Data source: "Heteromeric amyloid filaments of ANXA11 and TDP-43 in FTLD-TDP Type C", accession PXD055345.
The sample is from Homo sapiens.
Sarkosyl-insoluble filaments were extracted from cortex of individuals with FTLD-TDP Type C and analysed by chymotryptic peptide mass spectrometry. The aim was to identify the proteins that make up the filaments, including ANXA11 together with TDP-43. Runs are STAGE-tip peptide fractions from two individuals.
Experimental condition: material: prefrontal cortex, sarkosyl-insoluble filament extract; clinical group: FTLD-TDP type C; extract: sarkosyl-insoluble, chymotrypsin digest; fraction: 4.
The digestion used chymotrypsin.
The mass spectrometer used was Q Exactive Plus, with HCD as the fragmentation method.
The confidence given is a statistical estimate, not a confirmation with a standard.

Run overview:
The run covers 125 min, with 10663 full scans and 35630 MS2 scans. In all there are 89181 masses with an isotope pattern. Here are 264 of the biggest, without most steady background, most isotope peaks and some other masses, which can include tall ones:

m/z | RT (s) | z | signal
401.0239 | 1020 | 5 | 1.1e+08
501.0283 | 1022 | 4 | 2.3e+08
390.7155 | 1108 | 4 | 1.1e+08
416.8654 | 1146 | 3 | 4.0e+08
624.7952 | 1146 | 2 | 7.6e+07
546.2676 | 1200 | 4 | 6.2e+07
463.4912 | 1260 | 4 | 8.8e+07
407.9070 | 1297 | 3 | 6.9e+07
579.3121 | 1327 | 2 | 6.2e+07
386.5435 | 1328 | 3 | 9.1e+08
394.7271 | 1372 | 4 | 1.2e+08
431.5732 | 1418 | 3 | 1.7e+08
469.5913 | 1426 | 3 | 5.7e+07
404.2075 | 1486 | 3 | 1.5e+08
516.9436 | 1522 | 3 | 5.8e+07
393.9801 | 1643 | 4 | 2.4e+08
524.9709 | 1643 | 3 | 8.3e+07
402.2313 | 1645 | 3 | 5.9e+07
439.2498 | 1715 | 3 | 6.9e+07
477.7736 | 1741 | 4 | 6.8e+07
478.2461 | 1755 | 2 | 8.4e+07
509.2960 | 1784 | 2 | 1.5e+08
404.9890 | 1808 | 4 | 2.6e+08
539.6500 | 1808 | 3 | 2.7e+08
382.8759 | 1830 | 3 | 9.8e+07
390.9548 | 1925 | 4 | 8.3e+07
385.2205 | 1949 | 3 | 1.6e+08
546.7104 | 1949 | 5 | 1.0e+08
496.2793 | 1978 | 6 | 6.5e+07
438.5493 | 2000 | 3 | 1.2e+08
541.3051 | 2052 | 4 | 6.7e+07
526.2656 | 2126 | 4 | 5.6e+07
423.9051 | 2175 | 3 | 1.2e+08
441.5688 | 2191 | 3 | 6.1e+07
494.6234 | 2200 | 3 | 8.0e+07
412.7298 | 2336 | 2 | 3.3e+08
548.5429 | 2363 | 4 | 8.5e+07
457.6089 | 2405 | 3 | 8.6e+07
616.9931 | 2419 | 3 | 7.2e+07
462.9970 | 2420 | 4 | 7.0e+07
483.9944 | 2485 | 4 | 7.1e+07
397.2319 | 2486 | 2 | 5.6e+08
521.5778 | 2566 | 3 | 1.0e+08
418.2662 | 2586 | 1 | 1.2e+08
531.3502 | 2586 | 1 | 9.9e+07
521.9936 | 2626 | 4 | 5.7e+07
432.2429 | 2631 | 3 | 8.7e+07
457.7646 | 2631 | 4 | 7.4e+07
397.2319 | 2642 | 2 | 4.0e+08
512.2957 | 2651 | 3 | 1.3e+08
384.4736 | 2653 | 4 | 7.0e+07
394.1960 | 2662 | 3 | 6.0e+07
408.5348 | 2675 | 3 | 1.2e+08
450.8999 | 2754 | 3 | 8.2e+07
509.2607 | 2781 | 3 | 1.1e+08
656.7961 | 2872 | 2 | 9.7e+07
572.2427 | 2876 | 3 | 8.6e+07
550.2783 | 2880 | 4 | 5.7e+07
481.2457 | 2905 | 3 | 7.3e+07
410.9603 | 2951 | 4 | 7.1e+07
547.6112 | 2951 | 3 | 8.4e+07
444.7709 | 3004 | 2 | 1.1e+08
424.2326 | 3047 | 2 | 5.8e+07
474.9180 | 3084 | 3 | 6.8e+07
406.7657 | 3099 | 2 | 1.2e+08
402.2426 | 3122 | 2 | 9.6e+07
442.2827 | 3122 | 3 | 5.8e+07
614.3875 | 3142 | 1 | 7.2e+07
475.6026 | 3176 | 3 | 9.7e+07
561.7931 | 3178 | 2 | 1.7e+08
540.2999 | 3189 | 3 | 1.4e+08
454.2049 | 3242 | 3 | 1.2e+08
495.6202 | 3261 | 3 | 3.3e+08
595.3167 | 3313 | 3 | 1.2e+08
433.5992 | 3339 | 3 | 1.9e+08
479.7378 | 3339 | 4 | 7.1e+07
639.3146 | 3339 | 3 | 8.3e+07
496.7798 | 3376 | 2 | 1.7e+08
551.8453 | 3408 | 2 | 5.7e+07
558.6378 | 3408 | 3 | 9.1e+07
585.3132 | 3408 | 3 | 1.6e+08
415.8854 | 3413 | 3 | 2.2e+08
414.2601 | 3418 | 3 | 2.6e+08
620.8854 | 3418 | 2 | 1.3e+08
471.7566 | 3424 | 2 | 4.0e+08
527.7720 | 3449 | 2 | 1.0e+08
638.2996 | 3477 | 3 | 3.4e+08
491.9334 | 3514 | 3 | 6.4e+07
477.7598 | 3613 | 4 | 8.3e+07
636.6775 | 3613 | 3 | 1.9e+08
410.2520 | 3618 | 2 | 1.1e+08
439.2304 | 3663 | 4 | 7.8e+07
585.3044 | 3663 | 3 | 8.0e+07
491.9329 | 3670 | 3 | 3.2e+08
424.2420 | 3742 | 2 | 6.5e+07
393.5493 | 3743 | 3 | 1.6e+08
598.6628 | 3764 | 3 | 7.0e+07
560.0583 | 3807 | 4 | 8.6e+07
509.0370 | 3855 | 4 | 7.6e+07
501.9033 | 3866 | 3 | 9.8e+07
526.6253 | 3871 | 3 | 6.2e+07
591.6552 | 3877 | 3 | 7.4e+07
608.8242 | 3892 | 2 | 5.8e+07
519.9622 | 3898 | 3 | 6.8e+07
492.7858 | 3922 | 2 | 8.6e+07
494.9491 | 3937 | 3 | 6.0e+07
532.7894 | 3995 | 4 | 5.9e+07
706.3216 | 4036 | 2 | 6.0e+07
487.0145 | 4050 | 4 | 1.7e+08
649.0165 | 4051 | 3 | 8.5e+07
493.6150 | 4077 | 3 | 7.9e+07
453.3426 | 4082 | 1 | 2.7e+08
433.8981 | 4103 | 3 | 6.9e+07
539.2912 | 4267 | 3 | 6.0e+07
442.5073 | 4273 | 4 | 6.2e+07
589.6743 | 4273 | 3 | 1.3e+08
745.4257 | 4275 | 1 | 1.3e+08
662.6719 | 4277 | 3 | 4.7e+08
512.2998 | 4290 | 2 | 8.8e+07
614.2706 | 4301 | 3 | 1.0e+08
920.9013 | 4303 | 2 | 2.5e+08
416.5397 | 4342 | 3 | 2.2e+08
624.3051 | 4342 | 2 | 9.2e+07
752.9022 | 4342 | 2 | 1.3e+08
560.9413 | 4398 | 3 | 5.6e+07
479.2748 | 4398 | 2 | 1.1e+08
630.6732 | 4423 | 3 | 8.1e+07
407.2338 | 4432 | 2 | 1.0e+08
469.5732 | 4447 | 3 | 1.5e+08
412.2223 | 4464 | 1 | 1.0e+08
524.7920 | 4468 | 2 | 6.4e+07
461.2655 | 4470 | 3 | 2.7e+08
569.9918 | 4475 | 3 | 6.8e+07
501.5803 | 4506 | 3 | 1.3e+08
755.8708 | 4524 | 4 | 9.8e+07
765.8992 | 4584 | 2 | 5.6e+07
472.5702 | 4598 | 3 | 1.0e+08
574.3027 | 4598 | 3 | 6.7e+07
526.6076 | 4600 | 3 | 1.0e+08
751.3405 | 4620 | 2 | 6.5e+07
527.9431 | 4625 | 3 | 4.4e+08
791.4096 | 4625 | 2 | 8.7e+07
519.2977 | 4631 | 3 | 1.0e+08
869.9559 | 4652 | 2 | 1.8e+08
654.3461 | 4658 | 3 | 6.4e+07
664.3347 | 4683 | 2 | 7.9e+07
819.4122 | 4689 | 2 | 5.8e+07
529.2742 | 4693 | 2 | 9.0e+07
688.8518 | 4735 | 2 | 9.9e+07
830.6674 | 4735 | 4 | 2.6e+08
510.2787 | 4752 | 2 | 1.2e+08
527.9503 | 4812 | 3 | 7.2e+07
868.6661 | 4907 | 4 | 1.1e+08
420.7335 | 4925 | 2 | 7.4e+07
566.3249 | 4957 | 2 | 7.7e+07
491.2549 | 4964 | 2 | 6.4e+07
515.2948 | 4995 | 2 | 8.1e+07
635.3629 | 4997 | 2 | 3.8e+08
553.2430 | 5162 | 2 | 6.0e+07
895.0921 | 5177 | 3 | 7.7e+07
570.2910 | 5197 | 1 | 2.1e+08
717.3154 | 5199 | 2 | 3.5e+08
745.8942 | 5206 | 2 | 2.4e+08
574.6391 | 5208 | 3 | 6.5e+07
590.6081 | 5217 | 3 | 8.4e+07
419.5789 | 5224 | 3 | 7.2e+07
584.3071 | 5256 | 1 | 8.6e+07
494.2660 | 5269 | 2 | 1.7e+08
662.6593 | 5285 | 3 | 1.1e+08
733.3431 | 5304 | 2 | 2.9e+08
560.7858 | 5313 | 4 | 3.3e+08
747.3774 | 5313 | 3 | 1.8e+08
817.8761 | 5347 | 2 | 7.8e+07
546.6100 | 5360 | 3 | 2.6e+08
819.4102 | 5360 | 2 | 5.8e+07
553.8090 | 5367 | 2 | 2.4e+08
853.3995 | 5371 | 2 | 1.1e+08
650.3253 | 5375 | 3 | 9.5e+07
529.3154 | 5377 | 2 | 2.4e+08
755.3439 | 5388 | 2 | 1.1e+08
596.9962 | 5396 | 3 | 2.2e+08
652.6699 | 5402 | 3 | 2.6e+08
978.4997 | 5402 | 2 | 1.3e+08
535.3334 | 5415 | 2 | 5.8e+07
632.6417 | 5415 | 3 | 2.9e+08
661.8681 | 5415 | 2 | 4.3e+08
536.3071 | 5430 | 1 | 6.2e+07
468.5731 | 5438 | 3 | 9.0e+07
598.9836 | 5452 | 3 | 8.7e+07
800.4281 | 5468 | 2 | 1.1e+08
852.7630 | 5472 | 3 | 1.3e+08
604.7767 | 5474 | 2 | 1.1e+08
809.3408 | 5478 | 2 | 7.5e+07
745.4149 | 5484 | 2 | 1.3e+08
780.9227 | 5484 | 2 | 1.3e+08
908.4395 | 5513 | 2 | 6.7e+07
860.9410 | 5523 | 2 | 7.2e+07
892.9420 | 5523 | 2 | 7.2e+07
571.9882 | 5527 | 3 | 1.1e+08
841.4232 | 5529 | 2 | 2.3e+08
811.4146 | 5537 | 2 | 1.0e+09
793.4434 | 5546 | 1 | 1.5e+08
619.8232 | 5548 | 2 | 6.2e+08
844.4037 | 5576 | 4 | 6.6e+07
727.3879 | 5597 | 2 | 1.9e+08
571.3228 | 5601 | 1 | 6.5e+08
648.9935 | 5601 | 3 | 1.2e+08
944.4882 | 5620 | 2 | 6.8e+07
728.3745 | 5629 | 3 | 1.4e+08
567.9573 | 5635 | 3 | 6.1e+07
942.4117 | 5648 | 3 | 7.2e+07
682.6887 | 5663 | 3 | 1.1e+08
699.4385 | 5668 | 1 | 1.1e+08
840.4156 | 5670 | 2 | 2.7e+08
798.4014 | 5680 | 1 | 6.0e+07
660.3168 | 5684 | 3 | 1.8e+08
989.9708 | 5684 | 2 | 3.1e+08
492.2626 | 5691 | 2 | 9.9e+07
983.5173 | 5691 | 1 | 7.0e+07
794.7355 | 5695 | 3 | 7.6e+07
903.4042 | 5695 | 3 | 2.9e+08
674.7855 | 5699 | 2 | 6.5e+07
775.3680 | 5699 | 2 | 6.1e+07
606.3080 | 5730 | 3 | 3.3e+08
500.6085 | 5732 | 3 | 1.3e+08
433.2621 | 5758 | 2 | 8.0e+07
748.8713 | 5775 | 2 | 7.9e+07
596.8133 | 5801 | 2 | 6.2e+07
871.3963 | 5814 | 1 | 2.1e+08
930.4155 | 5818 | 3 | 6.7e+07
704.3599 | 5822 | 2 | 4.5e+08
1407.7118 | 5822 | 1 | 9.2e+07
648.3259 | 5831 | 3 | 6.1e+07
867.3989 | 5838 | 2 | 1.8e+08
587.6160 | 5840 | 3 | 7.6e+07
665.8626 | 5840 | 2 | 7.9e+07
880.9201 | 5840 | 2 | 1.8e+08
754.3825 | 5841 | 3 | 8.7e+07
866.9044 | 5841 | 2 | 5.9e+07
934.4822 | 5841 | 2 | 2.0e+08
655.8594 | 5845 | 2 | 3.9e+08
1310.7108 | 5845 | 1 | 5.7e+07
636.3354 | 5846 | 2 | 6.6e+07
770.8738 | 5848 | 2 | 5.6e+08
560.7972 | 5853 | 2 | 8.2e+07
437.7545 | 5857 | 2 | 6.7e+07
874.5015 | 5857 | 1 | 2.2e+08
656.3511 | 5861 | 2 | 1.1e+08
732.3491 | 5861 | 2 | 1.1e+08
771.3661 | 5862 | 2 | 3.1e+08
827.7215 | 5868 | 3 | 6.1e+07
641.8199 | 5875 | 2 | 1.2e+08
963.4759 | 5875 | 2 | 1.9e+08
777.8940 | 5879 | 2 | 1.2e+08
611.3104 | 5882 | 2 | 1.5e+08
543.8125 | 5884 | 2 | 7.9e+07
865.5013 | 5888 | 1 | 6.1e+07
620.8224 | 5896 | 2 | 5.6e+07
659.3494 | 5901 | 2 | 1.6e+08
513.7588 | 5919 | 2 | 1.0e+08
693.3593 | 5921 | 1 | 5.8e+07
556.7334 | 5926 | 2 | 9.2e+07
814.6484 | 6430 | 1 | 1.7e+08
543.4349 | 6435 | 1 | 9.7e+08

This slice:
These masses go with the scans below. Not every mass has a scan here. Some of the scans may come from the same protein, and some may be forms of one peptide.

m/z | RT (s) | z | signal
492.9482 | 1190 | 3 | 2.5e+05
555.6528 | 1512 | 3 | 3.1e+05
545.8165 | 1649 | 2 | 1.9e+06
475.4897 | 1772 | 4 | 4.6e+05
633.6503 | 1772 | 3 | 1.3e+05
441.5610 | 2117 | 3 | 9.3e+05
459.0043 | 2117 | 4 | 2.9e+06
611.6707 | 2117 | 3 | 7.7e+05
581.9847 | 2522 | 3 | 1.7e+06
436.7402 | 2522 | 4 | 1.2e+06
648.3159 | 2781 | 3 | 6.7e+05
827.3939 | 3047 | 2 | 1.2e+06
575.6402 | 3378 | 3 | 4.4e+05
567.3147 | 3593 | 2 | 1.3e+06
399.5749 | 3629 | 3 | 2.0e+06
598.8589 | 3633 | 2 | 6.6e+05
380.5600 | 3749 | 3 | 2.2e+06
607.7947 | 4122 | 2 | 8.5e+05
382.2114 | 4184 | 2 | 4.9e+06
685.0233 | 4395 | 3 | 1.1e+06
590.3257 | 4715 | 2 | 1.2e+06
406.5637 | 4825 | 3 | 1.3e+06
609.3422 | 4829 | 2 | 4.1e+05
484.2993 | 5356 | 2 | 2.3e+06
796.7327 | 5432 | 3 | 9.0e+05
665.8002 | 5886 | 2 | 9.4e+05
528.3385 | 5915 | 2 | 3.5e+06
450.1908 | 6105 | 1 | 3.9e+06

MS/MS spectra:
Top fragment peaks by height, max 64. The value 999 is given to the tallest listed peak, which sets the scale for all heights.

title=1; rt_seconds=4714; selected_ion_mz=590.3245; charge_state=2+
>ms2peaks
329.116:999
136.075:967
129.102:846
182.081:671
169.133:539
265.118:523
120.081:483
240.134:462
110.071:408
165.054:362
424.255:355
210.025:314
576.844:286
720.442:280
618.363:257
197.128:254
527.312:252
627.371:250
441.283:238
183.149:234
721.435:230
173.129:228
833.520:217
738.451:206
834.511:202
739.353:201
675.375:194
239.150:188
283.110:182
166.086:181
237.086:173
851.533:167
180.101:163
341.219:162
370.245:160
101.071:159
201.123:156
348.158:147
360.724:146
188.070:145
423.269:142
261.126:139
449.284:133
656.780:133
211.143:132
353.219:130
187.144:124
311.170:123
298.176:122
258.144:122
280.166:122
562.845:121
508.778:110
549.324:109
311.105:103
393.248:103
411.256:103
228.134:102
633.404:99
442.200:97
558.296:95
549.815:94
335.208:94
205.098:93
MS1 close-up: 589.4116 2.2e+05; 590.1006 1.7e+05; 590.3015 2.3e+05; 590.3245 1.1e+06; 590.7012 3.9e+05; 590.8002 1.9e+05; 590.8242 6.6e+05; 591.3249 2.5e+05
Peptide matches:
1) QKLAPISIM(+15.99)Y: secure
Labelled peaks: 329.116 (y2) | 136.075 (imm. Y) | 182.081 (y1) | 265.118 (y2-CH4SO) | 240.134 (b2-NH3) | 424.255 (b4-NH3) | 720.442 (b7-H2O) | 441.283 (b4) | 833.520 (b8-H2O) | 738.451 (b7) | 834.511 (b8-NH3) | 675.375 (y6-CH4SO) | 239.150 (b2-H2O) | 851.533 (b8) | 370.245 (b3) | 101.071 (a1) | 348.158 (internal-SIM(+15.99)) | 360.724 (b7-H2O++) | 423.269 (b4-H2O) | 353.219 (b3-NH3) | 298.176 (internal-PIS) | 280.166 (internal-PIS-H2O) | 311.105 (y2-H2O) | 411.256 (internal-PISI) | 633.404 (b6-H2O) | 442.200 (y3) | 558.296 (internal-PISIM(+15.99))

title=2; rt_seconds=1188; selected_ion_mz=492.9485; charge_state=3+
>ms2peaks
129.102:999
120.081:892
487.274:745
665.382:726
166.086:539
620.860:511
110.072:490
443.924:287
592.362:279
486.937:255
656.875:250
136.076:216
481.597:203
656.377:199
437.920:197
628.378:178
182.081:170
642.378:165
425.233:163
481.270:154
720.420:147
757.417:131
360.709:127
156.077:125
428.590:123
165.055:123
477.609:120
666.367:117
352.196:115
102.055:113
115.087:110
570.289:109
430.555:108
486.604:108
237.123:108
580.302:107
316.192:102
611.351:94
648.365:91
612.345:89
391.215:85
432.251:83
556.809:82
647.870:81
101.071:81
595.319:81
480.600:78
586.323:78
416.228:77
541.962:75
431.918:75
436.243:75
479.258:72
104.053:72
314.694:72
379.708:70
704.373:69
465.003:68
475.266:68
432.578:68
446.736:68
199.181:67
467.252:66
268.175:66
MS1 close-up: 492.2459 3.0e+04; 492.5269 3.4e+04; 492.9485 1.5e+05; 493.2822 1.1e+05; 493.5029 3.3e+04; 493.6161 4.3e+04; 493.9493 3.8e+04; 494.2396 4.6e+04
Peptide matches:
1) KRITEEQARKAF: secure
Labelled peaks: 120.081 (imm. F) | 487.274 (precursor-NH3+++) | 166.086 (y1) | 620.860 (b10++) | 592.362 (y5) | 486.937 (precursor-H2O+++) | 656.875 (b11++ isotope) | 656.377 (b11++) | 628.378 (b5) | 425.233 (y7++) | 720.420 (y6) | 757.417 (b6) | 360.709 (y6++) | 666.367 (y11-NH3++) | 352.196 (y6-NH3++) | 102.055 (imm. E) | 237.123 (y2) | 611.351 (b5-NH3) | 612.345 (b10-NH3++) | 556.809 (b9++) | 647.870 (b11-NH3++) | 101.071 (imm. Q) | 416.228 (y7-H2O++) | 314.694 (b5++) | 268.175 (b2-NH3)

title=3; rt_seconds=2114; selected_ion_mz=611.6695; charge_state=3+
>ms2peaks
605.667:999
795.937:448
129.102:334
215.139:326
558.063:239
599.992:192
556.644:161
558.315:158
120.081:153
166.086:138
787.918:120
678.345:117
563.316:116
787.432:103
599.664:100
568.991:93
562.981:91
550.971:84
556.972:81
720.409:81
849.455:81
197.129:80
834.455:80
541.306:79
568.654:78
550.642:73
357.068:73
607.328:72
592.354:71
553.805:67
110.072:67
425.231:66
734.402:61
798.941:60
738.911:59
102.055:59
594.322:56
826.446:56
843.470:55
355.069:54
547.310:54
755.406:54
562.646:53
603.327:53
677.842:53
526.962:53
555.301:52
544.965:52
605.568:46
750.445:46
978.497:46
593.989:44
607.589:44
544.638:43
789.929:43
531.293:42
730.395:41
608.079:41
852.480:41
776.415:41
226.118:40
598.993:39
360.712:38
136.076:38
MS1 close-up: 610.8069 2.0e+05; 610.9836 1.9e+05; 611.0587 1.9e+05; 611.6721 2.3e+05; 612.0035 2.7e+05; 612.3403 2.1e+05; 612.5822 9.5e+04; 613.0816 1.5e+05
Relative to scan 2, the neutral mass is about 356.16 Da heavier. Shared peaks include scan 2's y1, y5, y6, y6++ and y7++. Moved by the same mass, divided by the ion's charge: that scan's b10++ to 798.941 (b13++ here), b11++ to 834.455 (b14++ here).
Peptide matches:
1) EINKRITEEQARKAF: secure
Labelled peaks: 605.667 (precursor-H2O+++) | 795.937 (y13++) | 215.139 (a2) | 120.081 (imm. F) | 166.086 (y1) | 787.432 (y13-NH3++) | 568.991 (y14+++ isotope) | 720.409 (y6) | 849.455 (y7) | 834.455 (b14++) | 568.654 (y14+++) | 592.354 (y5) | 425.231 (y7++) | 798.941 (b13++) | 738.911 (y12++) | 102.055 (a1) | 843.470 (y14-H2O++) | 978.497 (y8) | 789.929 (b13-H2O++) | 730.395 (y12-NH3++) | 852.480 (y14++) | 360.712 (y6++)

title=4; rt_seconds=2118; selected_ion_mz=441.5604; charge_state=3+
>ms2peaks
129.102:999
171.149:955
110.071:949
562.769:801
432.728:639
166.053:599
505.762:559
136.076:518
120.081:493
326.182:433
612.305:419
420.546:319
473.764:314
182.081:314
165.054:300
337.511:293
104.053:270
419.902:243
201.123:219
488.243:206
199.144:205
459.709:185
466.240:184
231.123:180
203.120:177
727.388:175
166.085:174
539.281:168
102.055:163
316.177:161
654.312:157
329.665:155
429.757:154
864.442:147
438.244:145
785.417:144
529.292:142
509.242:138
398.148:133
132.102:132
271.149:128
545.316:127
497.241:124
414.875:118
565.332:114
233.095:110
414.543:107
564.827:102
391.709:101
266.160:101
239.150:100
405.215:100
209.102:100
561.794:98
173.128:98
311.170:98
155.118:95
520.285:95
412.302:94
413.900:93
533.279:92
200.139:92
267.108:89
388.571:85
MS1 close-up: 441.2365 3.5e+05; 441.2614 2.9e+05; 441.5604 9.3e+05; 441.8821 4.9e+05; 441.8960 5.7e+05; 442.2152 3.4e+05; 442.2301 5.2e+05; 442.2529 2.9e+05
Peptide matches:
1) VVMEHC(+57.02)LKHGL: secure
Labelled peaks: 171.149 (a2) | 110.071 (imm. H) | 562.769 (y9++) | 432.728 (y7++) | 326.182 (y3) | 612.305 (y10++) | 104.053 (imm. M) | 488.243 (y8-H2O++) | 199.144 (b2) | 727.388 (y6) | 102.055 (imm. E) | 864.442 (y7) | 398.148 (internal-MEH) | 132.102 (y1) | 497.241 (y8++)

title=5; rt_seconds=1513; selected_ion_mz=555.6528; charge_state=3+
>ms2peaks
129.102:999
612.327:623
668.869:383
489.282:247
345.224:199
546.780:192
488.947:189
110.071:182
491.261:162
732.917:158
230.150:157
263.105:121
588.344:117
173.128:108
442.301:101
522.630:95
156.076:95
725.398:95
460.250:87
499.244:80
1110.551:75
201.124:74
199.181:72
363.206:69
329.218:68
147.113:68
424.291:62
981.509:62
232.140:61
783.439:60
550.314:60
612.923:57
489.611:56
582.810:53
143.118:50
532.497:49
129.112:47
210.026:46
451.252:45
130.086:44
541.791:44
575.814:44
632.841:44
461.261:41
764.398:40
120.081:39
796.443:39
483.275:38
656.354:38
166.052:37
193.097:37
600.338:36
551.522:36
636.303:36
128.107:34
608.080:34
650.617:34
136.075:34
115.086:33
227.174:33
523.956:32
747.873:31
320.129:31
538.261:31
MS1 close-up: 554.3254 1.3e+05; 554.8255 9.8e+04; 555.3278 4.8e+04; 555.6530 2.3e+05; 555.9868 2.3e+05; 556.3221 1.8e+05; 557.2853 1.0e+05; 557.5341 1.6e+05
Peptide matches:
1) VTKIIEGGAAHKDGRL: secure
Labelled peaks: 612.327 (y12++) | 668.869 (y13++) | 489.282 (y14+++ isotope) | 345.224 (y3) | 546.780 (y11-H2O++) | 488.947 (y14+++) | 110.071 (imm. H) | 491.261 (y10++) | 732.917 (y14++) | 230.150 (internal-TK) | 588.344 (y5) | 173.128 (a2) | 442.301 (b4) | 522.630 (y15+++) | 725.398 (y6) | 460.250 (y4) | 201.124 (b2) | 199.181 (internal-II-CO) | 363.206 (y6++) | 329.218 (b3) | 424.291 (b4-H2O) | 783.439 (y15++) | 129.112 (imm. R) | 796.443 (y7) | 227.174 (internal-II)

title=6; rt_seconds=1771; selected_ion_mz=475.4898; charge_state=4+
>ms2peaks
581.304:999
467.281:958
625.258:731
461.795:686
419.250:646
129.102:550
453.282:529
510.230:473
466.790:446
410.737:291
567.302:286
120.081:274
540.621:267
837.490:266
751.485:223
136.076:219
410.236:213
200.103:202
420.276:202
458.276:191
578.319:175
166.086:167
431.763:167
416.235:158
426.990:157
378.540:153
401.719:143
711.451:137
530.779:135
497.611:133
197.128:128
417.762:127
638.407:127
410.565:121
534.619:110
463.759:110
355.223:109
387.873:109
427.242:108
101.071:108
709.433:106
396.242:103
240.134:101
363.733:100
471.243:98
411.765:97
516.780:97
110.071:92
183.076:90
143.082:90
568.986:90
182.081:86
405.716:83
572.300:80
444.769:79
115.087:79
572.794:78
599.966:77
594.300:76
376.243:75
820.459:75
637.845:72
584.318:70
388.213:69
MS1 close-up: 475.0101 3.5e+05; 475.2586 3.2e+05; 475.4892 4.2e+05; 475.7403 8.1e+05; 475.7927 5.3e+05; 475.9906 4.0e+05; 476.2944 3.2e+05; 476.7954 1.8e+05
Peptide matches:
1) TTRPKREYEIDGRDY: probable
Labelled peaks: 581.304 (b9++) | 625.258 (y5) | 510.230 (y4) | 136.076 (imm. Y) | 387.873 (b9+++) | 516.780 (b8++) | 182.081 (y1) | 572.300 (b9-H2O++) | 572.794 (b9-NH3++) | 599.966 (y14+++) | 637.845 (b10++)

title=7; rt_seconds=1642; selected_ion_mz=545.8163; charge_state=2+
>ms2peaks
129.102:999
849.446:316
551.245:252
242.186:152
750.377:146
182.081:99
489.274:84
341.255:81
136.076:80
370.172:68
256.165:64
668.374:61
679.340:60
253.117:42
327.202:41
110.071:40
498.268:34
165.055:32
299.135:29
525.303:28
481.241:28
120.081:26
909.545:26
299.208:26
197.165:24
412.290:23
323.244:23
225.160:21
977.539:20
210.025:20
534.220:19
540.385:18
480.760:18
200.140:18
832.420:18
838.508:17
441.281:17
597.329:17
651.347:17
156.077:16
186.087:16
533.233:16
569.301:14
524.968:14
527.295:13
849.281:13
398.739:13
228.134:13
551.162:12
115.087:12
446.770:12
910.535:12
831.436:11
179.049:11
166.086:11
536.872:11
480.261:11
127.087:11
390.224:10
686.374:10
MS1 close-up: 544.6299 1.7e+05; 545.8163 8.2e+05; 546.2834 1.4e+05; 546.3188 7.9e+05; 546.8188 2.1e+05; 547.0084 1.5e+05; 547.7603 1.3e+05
Peptide matches:
1) LKVAKPSNAY: secure
Labelled peaks: 849.446 (y8) | 551.245 (y5) | 242.186 (b2) | 750.377 (y7) | 182.081 (y1) | 489.274 (y9++) | 341.255 (b3) | 136.076 (imm. Y) | 370.172 (internal-PSNA) | 679.340 (y6) | 253.117 (y2) | 299.135 (internal-PSN) | 909.545 (b9) | 299.208 (internal-KVA) | 412.290 (b4) | 323.244 (b3-H2O) | 225.160 (b2-NH3) | 977.539 (y9) | 534.220 (y5-NH3) | 540.385 (b5) | 480.760 (y9-NH3++) | 200.140 (internal-AK) | 832.420 (y8-NH3) | 838.508 (b8) | 186.087 (internal-NA) | 533.233 (y5-H2O) | 446.770 (b9-NH3++) | 831.436 (y8-H2O)

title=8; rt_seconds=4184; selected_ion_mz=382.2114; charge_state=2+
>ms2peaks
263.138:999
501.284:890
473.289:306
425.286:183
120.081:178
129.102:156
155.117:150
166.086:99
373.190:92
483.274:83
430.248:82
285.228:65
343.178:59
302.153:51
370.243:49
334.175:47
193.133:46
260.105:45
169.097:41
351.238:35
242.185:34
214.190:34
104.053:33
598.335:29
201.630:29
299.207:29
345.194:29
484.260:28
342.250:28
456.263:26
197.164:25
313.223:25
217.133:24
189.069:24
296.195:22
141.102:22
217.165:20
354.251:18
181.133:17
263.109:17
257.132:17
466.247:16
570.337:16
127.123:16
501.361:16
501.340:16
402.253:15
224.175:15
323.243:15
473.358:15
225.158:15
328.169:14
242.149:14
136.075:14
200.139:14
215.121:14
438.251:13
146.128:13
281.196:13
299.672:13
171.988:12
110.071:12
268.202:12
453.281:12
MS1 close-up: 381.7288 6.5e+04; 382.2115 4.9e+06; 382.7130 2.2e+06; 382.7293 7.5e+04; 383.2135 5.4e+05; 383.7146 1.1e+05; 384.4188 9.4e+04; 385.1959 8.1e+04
Peptide matches:
1) KLGMAPF: secure
Labelled peaks: 263.138 (y2) | 501.284 (b5) | 473.289 (a5) | 120.081 (imm. F) | 166.086 (y1) | 373.190 (internal-LGMA) | 483.274 (b5-H2O) | 430.248 (b4) | 302.153 (internal-LGM) | 334.175 (y3) | 260.105 (internal-GMA) | 169.097 (internal-AP) | 242.185 (b2) | 214.190 (a2) | 104.053 (imm. M) | 598.335 (b6) | 299.207 (b3) | 484.260 (b5-NH3) | 189.069 (internal-GM) | 141.102 (internal-AP-CO) | 402.253 (a4) | 224.175 (b2-H2O) | 225.158 (b2-NH3) | 281.196 (b3-H2O) | 299.672 (b6++)

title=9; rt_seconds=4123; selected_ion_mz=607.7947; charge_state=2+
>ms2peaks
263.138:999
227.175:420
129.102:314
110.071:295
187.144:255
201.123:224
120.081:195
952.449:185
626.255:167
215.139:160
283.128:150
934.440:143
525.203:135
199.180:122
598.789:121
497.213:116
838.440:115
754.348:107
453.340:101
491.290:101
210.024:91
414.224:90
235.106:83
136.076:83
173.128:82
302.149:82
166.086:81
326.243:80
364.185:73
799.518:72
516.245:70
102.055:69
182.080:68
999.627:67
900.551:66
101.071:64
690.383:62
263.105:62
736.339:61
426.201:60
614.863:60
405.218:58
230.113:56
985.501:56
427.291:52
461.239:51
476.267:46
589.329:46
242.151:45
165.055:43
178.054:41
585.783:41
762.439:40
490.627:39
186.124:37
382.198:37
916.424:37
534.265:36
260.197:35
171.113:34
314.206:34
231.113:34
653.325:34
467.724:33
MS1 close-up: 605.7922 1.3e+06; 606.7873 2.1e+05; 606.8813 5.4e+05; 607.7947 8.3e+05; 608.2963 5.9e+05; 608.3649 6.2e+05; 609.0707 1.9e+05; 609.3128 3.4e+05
Peptide matches:
1) (-17.03)-QFEHTKPTPF: secure
Labelled peaks: 263.138 (y2) | 110.071 (imm. H) | 120.081 (imm. F) | 952.449 (b8) | 626.255 (b5) | 934.440 (b8-H2O) | 525.203 (b4) | 598.789 (precursor-H2O++) | 497.213 (a4) | 754.348 (b6) | 414.224 (y7++) | 166.086 (y1) | 364.185 (y3) | 516.245 (b9-H2O++) | 102.055 (imm. E) | 101.071 (imm. Q) | 690.383 (y6) | 736.339 (b6-H2O) | 426.201 (b7++) | 405.218 (y7-H2O++) | 461.239 (y4) | 589.329 (y5) | 231.113 (a2) | 467.724 (b8-H2O++)

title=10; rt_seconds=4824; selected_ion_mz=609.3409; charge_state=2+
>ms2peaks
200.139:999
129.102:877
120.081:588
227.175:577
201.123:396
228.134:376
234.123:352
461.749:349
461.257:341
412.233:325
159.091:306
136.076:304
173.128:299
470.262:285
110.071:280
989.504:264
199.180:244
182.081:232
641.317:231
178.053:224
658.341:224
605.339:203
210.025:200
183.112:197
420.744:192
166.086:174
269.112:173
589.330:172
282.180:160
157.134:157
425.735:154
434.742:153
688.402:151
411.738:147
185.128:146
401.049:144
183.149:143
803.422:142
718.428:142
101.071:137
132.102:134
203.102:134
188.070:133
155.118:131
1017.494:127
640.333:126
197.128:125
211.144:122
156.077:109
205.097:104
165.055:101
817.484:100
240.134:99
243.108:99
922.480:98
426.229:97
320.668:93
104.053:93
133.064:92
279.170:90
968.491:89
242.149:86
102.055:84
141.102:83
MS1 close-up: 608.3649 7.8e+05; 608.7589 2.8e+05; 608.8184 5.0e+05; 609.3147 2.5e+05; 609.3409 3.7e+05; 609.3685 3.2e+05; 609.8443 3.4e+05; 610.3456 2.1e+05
Peptide matches:
1) QAAHLHPIAIF: probable
Labelled peaks: 120.081 (imm. F) | 461.749 (b9-NH3++) | 461.257 (b9-H2O++) | 470.262 (b9++) | 110.071 (imm. H) | 641.317 (b6-NH3) | 658.341 (b6) | 166.086 (y1) | 282.180 (internal-PIA) | 425.735 (b8-H2O++) | 434.742 (b8++) | 101.071 (a1) | 640.333 (b6-H2O) | 426.229 (b8-NH3++) | 320.668 (b6-H2O++) | 279.170 (y2)

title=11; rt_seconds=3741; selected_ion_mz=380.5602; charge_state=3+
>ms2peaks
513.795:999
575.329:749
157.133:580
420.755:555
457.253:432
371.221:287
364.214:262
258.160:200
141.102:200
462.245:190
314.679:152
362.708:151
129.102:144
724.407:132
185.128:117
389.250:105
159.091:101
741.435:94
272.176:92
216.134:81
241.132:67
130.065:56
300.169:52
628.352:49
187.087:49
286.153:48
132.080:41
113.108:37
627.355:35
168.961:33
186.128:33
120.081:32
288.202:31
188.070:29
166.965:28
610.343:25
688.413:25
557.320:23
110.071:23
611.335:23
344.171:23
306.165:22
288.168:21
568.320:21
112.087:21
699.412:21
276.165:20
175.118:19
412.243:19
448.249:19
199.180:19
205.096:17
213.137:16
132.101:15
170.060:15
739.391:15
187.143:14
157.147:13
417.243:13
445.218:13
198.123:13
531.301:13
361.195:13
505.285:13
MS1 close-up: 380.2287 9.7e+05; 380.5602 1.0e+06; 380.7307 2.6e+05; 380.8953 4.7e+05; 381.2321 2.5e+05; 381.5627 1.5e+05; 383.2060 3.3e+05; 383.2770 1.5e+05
Peptide matches:
1) IWVPARERL: secure
Labelled peaks: 513.795 (y8++) | 420.755 (y7++) | 371.221 (y6++) | 362.708 (y6-NH3++) | 724.407 (y6-NH3) | 159.091 (imm. W) | 741.435 (y6) | 272.176 (a2) | 300.169 (b2) | 627.355 (y5-NH3) | 288.202 (y2) | 610.343 (internal-PARER) | 112.087 (imm. R-NH3) | 412.243 (y7-NH3++) | 132.101 (y1) | 417.243 (y3) | 505.285 (y8-NH3++)

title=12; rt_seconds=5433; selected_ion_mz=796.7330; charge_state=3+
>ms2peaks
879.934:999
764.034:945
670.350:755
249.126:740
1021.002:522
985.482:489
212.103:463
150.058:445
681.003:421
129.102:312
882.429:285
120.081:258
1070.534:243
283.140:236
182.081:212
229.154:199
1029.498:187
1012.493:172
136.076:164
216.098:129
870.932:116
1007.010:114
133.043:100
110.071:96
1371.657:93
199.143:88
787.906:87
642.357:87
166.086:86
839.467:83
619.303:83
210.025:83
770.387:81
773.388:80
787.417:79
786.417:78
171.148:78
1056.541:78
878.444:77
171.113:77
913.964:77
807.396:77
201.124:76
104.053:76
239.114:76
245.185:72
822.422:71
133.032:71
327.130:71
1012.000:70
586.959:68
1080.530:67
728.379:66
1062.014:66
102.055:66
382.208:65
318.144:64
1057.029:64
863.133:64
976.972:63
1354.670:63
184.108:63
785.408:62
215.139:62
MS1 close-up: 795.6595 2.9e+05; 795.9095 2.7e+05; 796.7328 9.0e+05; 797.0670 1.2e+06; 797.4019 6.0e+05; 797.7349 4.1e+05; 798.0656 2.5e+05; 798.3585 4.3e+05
Peptide matches:
1) VDDRALPDFKGIQTSDPNAVVM: probable
Labelled peaks: 879.934 (b16++) | 670.350 (b6) | 249.126 (y2) | 1021.002 (b19++) | 985.482 (b18++) | 212.103 (internal-PN) | 150.058 (y1) | 882.429 (b8) | 120.081 (imm. F) | 1070.534 (b20++) | 283.140 (internal-PNA) | 1029.498 (b9) | 870.932 (b16-H2O++) | 199.143 (internal-VV) | 642.357 (a6) | 770.387 (b14-NH3++) | 171.148 (internal-VV-CO) | 171.113 (internal-GI) | 104.053 (imm. M) | 822.422 (b15++) | 327.130 (internal-DPN) | 1012.000 (b19-H2O++) | 728.379 (b13++) | 1062.014 (b20-NH3++) | 382.208 (internal-PNAV) | 976.972 (b18-NH3++) | 184.108 (internal-PN-CO)

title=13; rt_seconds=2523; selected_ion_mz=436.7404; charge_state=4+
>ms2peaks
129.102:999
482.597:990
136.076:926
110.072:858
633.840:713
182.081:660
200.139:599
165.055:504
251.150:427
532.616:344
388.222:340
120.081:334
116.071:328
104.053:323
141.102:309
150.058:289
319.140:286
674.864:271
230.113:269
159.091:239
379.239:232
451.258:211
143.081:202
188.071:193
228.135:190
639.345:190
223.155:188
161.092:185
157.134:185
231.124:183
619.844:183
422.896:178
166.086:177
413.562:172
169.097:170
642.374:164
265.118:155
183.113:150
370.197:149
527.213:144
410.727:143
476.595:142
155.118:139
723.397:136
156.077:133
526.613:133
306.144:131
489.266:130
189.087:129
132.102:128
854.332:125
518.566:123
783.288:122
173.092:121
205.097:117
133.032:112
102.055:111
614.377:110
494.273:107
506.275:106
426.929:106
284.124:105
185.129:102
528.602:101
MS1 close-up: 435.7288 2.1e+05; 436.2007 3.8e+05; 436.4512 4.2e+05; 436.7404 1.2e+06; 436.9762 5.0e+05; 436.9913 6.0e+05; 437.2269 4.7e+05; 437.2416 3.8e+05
Peptide matches:
1) NLAPADGKLSGSKAKTW: secure
Labelled peaks: 482.597 (y14+++) | 200.139 (a2) | 388.222 (y11+++) | 674.864 (y13++) | 159.091 (imm. W) | 228.135 (b2) | 639.345 (y12++) | 723.397 (y14++) | 306.144 (y2) | 205.097 (y1) | 506.275 (y15+++) | 284.124 (internal-PAD)

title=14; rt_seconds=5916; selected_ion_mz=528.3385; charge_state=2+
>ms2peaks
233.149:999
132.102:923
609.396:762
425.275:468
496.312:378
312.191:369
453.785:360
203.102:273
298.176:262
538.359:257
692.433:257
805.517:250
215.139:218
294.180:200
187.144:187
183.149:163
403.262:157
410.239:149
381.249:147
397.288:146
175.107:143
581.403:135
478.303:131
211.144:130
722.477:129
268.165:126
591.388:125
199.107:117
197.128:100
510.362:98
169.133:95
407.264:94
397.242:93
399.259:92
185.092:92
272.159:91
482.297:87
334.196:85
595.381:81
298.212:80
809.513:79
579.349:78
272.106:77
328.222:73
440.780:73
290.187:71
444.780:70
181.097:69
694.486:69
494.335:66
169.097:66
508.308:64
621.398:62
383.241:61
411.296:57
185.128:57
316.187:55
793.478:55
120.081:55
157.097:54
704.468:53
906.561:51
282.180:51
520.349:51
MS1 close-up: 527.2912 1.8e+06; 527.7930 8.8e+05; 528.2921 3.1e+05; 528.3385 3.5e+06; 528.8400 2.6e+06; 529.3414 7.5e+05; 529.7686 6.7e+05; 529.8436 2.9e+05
Peptide matches:
1) LPTLIALTTL: secure
Labelled peaks: 233.149 (y2) | 132.102 (y1) | 609.396 (b6) | 425.275 (b4) | 496.312 (internal-PTLIA) | 312.191 (b3) | 203.102 (internal-TT) | 538.359 (b5) | 805.517 (b8-H2O) | 215.139 (y2-H2O) | 294.180 (b3-H2O) | 183.149 (a2) | 175.107 (internal-TT-CO) | 581.403 (a6) | 211.144 (b2) | 722.477 (b7) | 591.388 (b6-H2O) | 199.107 (internal-PT) | 510.362 (a5) | 407.264 (b4-H2O) | 399.259 (internal-TLIA) | 185.092 (internal-TT-H2O) | 334.196 (y3) | 298.212 (internal-LIA) | 328.222 (internal-TLI) | 181.097 (internal-PT-H2O) | 694.486 (a7) | 411.296 (internal-LIAL) | 185.128 (internal-IA) | 316.187 (y3-H2O) | 704.468 (b7-H2O) | 906.561 (b9-H2O) | 520.349 (b5-H2O)

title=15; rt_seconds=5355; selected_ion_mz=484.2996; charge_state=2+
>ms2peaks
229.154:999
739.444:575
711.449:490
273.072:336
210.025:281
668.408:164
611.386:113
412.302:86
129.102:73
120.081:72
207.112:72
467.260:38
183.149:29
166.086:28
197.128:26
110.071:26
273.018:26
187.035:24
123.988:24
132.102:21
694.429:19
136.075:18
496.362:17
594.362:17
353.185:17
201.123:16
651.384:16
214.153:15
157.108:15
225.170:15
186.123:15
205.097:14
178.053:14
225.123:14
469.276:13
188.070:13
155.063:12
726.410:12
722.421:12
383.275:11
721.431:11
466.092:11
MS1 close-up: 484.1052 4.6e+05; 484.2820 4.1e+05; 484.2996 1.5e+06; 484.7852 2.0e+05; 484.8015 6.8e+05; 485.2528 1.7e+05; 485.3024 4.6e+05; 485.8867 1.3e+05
Peptide matches:
1) RLLLDGAPL: secure
Labelled peaks: 229.154 (y2) | 739.444 (b7) | 711.449 (a7) | 668.408 (b6) | 611.386 (b5) | 132.102 (y1) | 496.362 (b4) | 594.362 (b5-NH3) | 651.384 (b6-NH3) | 722.421 (b7-NH3) | 383.275 (b3) | 721.431 (b7-H2O)

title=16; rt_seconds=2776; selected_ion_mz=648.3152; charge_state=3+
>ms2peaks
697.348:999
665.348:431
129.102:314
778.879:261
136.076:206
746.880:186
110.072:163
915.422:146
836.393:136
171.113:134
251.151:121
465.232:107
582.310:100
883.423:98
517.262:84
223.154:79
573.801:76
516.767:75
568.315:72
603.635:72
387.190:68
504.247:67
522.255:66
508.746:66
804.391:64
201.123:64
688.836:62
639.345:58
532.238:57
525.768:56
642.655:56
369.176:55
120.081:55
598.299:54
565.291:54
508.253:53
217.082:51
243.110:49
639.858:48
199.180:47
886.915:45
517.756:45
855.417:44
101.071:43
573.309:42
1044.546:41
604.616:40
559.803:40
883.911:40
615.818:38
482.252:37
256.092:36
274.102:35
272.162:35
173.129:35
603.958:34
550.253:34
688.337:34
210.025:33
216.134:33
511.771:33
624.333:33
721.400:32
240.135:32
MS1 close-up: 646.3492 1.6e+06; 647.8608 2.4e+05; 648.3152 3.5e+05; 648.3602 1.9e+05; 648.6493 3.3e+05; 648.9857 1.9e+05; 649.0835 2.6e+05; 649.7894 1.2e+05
Peptide matches:
1) LGTDYPTAM(+15.99)TPTSPRRY: probable
Labelled peaks: 697.348 (y12++) | 665.348 (y12-CH4SO++) | 778.879 (y13++) | 136.076 (imm. Y) | 746.880 (y13-CH4SO++) | 915.422 (y16++) | 836.393 (y14++) | 171.113 (b2) | 883.423 (y16-CH4SO++) | 387.190 (b4) | 522.255 (a5) | 804.391 (y14-CH4SO++) | 688.836 (y12-NH3++) | 532.238 (b5-H2O) | 369.176 (b4-H2O) | 598.299 (y10++) | 886.915 (y15++) | 256.092 (internal-GTD-H2O) | 274.102 (internal-GTD) | 272.162 (b3) | 550.253 (b5) | 688.337 (y12-H2O++)

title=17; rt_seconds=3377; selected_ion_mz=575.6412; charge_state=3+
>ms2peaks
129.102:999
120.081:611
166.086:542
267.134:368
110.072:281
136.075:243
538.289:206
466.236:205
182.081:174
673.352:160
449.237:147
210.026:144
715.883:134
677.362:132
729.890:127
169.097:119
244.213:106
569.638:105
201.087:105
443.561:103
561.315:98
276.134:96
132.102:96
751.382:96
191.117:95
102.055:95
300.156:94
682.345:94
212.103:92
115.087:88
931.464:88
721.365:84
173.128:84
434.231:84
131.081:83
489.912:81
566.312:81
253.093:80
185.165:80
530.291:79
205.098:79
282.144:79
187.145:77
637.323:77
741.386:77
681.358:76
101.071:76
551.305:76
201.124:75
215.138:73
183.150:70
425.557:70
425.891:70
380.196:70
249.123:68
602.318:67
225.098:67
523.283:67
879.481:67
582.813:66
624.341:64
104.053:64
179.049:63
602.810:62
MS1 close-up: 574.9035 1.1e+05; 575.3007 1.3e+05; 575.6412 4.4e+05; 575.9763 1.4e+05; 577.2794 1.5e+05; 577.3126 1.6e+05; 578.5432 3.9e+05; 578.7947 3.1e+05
Peptide matches:
1) DHLRSAAKSPNPALTF: secure
Labelled peaks: 120.081 (imm. F) | 166.086 (y1) | 267.134 (y2) | 110.072 (imm. H) | 673.352 (b13++) | 729.890 (b14++) | 569.638 (precursor-H2O+++) | 751.382 (b7) | 253.093 (b2) | 530.291 (y5-H2O) | 741.386 (y7-H2O) | 249.123 (y2-H2O) | 602.318 (y12++) | 225.098 (a2) | 523.283 (y10++) | 879.481 (b8)

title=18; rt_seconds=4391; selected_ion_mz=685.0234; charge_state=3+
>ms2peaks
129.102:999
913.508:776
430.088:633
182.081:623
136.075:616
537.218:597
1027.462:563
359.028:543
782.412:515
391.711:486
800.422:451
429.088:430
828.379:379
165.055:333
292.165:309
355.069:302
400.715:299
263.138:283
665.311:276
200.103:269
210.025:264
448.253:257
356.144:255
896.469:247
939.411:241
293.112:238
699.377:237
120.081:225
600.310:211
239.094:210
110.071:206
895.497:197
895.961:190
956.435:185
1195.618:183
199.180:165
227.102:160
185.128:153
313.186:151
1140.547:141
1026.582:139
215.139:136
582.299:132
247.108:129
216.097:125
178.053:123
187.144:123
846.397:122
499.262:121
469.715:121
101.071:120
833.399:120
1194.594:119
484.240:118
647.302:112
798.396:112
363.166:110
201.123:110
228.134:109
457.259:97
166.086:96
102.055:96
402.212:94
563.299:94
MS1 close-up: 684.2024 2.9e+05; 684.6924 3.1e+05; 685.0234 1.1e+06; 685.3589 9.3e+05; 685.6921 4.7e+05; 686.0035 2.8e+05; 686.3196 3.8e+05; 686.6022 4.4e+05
Peptide matches:
1) KNAGQTVTIIAQYKPEEY: secure
Labelled peaks: 913.508 (b9) | 182.081 (y1) | 136.075 (imm. Y) | 537.218 (y4) | 1027.462 (y8) | 782.412 (b8-H2O) | 391.711 (b8-H2O++) | 800.422 (b8) | 828.379 (y6) | 292.165 (internal-YK) | 400.715 (b8++) | 665.311 (y5) | 200.103 (internal-AQ) | 448.253 (b9-H2O++) | 356.144 (internal-PEE) | 939.411 (y7-NH3) | 293.112 (y2-H2O) | 699.377 (b7) | 600.310 (b6) | 895.497 (b9-H2O) | 956.435 (y7) | 227.102 (internal-PE) | 185.128 (internal-IA) | 313.186 (internal-IAQ) | 1140.547 (y9) | 1026.582 (b10) | 215.139 (internal-TI) | 582.299 (b6-H2O) | 187.144 (internal-TI-CO) | 499.262 (b5) | 469.715 (y7-H2O++) | 101.071 (imm. Q) | 484.240 (internal-KPEE) | 647.302 (y5-H2O) | 363.166 (internal-AQY) | 201.123 (internal-TV) | 457.259 (b9++) | 102.055 (imm. E)

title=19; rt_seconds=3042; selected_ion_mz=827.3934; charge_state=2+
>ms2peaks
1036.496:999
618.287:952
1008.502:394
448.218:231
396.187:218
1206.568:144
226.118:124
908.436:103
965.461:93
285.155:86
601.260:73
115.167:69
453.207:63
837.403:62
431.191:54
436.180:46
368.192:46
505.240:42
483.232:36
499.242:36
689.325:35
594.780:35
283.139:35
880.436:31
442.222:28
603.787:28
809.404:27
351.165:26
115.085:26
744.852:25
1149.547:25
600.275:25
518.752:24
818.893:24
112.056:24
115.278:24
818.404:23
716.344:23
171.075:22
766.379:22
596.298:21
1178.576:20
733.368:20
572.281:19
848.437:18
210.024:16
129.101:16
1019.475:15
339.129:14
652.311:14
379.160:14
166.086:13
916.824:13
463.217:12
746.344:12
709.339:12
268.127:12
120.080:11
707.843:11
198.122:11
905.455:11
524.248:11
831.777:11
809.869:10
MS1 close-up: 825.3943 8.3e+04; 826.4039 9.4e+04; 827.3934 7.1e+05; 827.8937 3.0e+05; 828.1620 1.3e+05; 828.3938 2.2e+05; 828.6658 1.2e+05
Peptide matches:
1) MGPRGPP(+15.99)GAAGAP(+15.99)GPQGF: favoured
Labelled peaks: 1036.496 (b12) | 618.287 (y6) | 1008.502 (a12) | 448.218 (y4) | 396.187 (internal-P(+15.99)GPQ) | 1206.568 (b14) | 226.118 (internal-PQ) | 908.436 (b10) | 965.461 (b11) | 601.260 (y6-NH3) | 453.207 (internal-P(+15.99)GPQG) | 837.403 (b9) | 431.191 (y4-NH3) | 505.240 (y5) | 483.232 (b11++) | 499.242 (b5) | 689.325 (y7) | 594.780 (b14-H2O++) | 283.139 (internal-GPQ) | 442.222 (b4) | 603.787 (b14++) | 809.404 (a9) | 351.165 (y3) | 744.852 (b17++) | 1149.547 (b13) | 518.752 (b12++) | 716.344 (b16++) | 171.075 (internal-P(+15.99)G) | 596.298 (b6) | 1178.576 (a14) | 733.368 (y16++) | 1019.475 (b12-NH3) | 652.311 (b15++) | 166.086 (y1) | 746.344 (y8) | 709.339 (b7) | 268.127 (internal-GPP(+15.99)) | 120.080 (imm. F) | 198.122 (internal-PQ-CO)

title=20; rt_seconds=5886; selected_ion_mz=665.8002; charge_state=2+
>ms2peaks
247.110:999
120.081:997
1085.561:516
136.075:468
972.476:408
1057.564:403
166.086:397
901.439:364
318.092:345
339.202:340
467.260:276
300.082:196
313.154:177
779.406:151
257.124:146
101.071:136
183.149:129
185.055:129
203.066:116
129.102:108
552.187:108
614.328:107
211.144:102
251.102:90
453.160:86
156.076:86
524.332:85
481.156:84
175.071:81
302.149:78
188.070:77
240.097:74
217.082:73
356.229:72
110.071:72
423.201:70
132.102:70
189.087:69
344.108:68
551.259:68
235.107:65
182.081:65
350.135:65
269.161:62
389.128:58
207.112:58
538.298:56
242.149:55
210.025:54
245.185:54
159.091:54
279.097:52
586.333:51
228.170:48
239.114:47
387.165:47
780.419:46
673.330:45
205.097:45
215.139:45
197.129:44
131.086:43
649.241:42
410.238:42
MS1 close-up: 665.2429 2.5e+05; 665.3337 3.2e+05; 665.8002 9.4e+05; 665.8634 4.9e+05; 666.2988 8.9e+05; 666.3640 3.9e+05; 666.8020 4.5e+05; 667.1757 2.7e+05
Peptide matches:
1) DSDYAPLQQFF: secure
Labelled peaks: 120.081 (imm. F) | 136.075 (imm. Y) | 166.086 (y1) | 318.092 (b3) | 339.202 (internal-PLQ) | 467.260 (internal-PLQQ) | 300.082 (b3-H2O) | 313.154 (y2) | 779.406 (y6) | 101.071 (imm. Q) | 185.055 (b2-H2O) | 203.066 (b2) | 552.187 (b5) | 614.328 (internal-PLQQF) | 453.160 (a4) | 481.156 (b4) | 175.071 (a2) | 423.201 (y3-H2O) | 551.259 (y4-H2O) | 350.135 (internal-DYA) | 649.241 (b6) | 410.238 (internal-APLQ)

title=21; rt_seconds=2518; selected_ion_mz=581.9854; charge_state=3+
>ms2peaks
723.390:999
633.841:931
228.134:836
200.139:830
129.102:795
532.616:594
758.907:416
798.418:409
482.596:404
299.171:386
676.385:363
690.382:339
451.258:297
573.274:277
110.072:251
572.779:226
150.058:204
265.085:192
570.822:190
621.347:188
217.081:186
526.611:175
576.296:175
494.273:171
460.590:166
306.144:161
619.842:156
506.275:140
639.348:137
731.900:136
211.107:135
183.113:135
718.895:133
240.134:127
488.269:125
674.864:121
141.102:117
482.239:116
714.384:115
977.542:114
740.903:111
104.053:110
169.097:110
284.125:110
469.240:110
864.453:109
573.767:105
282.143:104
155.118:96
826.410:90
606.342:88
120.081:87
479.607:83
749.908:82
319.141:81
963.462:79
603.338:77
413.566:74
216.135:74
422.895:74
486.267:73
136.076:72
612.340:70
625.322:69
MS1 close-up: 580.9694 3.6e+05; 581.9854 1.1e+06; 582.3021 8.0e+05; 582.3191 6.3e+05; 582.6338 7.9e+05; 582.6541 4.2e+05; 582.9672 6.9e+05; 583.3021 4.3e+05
Same neutral mass as scan 13, at another charge and at about the same time. Shared peaks include that scan's b2, y2, y12++, y13++, y14++, y14+++ and y15+++.
Peptide matches:
1) NLAPADGKLSGSKAKTW: probable
Labelled peaks: 723.390 (y14++) | 228.134 (b2) | 200.139 (a2) | 758.907 (y15++) | 482.596 (y14+++) | 299.171 (b3) | 306.144 (y2) | 506.275 (y15+++) | 639.348 (y12++) | 211.107 (b2-NH3) | 240.134 (internal-APA) | 674.864 (y13++) | 714.384 (y14-H2O++) | 977.542 (y9) | 284.125 (internal-PAD) | 469.240 (internal-PADGK) | 864.453 (y8) | 282.143 (b3-NH3) | 749.908 (y15-H2O++)

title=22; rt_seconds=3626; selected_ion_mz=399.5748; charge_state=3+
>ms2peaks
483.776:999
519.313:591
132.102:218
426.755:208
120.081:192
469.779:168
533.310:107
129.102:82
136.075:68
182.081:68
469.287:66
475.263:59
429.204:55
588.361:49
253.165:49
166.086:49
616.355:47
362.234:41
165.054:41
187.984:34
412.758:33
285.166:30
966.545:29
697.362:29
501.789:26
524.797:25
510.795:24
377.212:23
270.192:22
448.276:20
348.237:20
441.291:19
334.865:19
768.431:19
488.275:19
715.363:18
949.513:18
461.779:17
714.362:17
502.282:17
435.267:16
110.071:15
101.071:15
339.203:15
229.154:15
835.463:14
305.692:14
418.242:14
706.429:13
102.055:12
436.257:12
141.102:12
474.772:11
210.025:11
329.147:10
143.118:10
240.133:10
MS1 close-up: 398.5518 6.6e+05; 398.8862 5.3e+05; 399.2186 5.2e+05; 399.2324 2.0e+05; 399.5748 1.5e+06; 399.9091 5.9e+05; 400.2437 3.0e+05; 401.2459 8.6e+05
Peptide matches:
1) IRPRSLENVL: secure
Labelled peaks: 483.776 (b8++) | 132.102 (y1) | 426.755 (b7++) | 533.310 (b9++) | 475.263 (b8-NH3++) | 253.165 (b2-NH3) | 362.234 (b6++) | 966.545 (b8) | 697.362 (internal-PRSLEN) | 524.797 (b9-NH3++) | 270.192 (b2) | 949.513 (b8-NH3) | 305.692 (b5++) | 418.242 (b7-NH3++) | 706.429 (b6-NH3) | 102.055 (imm. E) | 474.772 (b8-H2O++)

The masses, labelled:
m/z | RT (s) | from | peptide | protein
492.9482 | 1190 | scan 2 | KRITEEQARKAF | DLG4
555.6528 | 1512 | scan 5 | VTKIIEGGAAHKDGRL | DLG4
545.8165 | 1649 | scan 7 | LKVAKPSNAY | DLG4
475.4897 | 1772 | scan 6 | TTRPKREYEIDGRDY | DLG4
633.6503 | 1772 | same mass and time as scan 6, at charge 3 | TTRPKREYEIDGRDY | DLG4
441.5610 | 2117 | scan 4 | VVMEHC(+57.02)LKHGL | RUFY3 (or a close relative)
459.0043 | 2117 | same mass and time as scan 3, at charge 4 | EINKRITEEQARKAF | DLG4
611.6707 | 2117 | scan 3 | EINKRITEEQARKAF | DLG4
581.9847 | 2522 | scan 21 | NLAPADGKLSGSKAKTW | EHD2
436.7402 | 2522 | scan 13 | NLAPADGKLSGSKAKTW | EHD2
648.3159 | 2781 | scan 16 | LGTDYPTAM(+15.99)TPTSPRRY | DLG4
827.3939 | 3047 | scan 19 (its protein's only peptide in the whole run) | MGPRGPP(+15.99)GAAGAP(+15.99)GPQGF (uncertain) | COL1A2, if the peptide is right (rests on one peptide)
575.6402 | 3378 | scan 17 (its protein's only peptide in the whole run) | DHLRSAAKSPNPALTF | PHLDB1 (rests on one peptide)
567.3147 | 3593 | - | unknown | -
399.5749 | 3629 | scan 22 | IRPRSLENVL | DLG4
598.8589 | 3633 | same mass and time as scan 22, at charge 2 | IRPRSLENVL | DLG4
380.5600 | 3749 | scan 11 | IWVPARERL | DLG4
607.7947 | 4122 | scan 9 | (-17.03)-QFEHTKPTPF | MT-ND2
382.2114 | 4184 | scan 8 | KLGMAPF | MT-ND2
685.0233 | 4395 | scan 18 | KNAGQTVTIIAQYKPEEY | DLG4
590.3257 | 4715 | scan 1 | QKLAPISIM(+15.99)Y | MT-ND2
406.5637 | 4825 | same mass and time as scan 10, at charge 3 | QAAHLHPIAIF | DLG4
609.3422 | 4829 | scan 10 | QAAHLHPIAIF | DLG4
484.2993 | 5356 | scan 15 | RLLLDGAPL | HDHD2
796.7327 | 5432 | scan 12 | VDDRALPDFKGIQTSDPNAVVM | HDHD2
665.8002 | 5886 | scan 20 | DSDYAPLQQFF | RUFY3
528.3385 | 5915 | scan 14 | LPTLIALTTL | MT-ND2
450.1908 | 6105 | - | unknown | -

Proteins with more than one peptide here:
- Scans 1, 8, 9 and 14: 4 peptides of NADH-ubiquinone oxidoreductase chain 2 (MT-ND2, P03891). These scans cover residues 105-111, 134-143 and 316-335 of its 347 residues.
- Scans 2, 3, 5, 6, 7, 10, 11, 16, 18 and 22: 10 peptides of Disks large homolog 4 (DLG4, P78352). These scans cover residues 191-206, 241-250, 278-294, 380-397, 566-580, 639-674 and 716-724 of its 724 residues.
- Scans 4 and 20: 2 peptides of Protein RUFY3 (RUFY3, Q7L099). These scans cover residues 95-116 of its 469 residues. 1 of the peptides could also come from a close relative.
- Scans 12 and 15: 2 peptides of Haloacid dehalogenase-like hydrolase domain-containing protein 2 (HDHD2, Q9H0R4). These scans cover residues 94-115 and 132-140 of its 259 residues.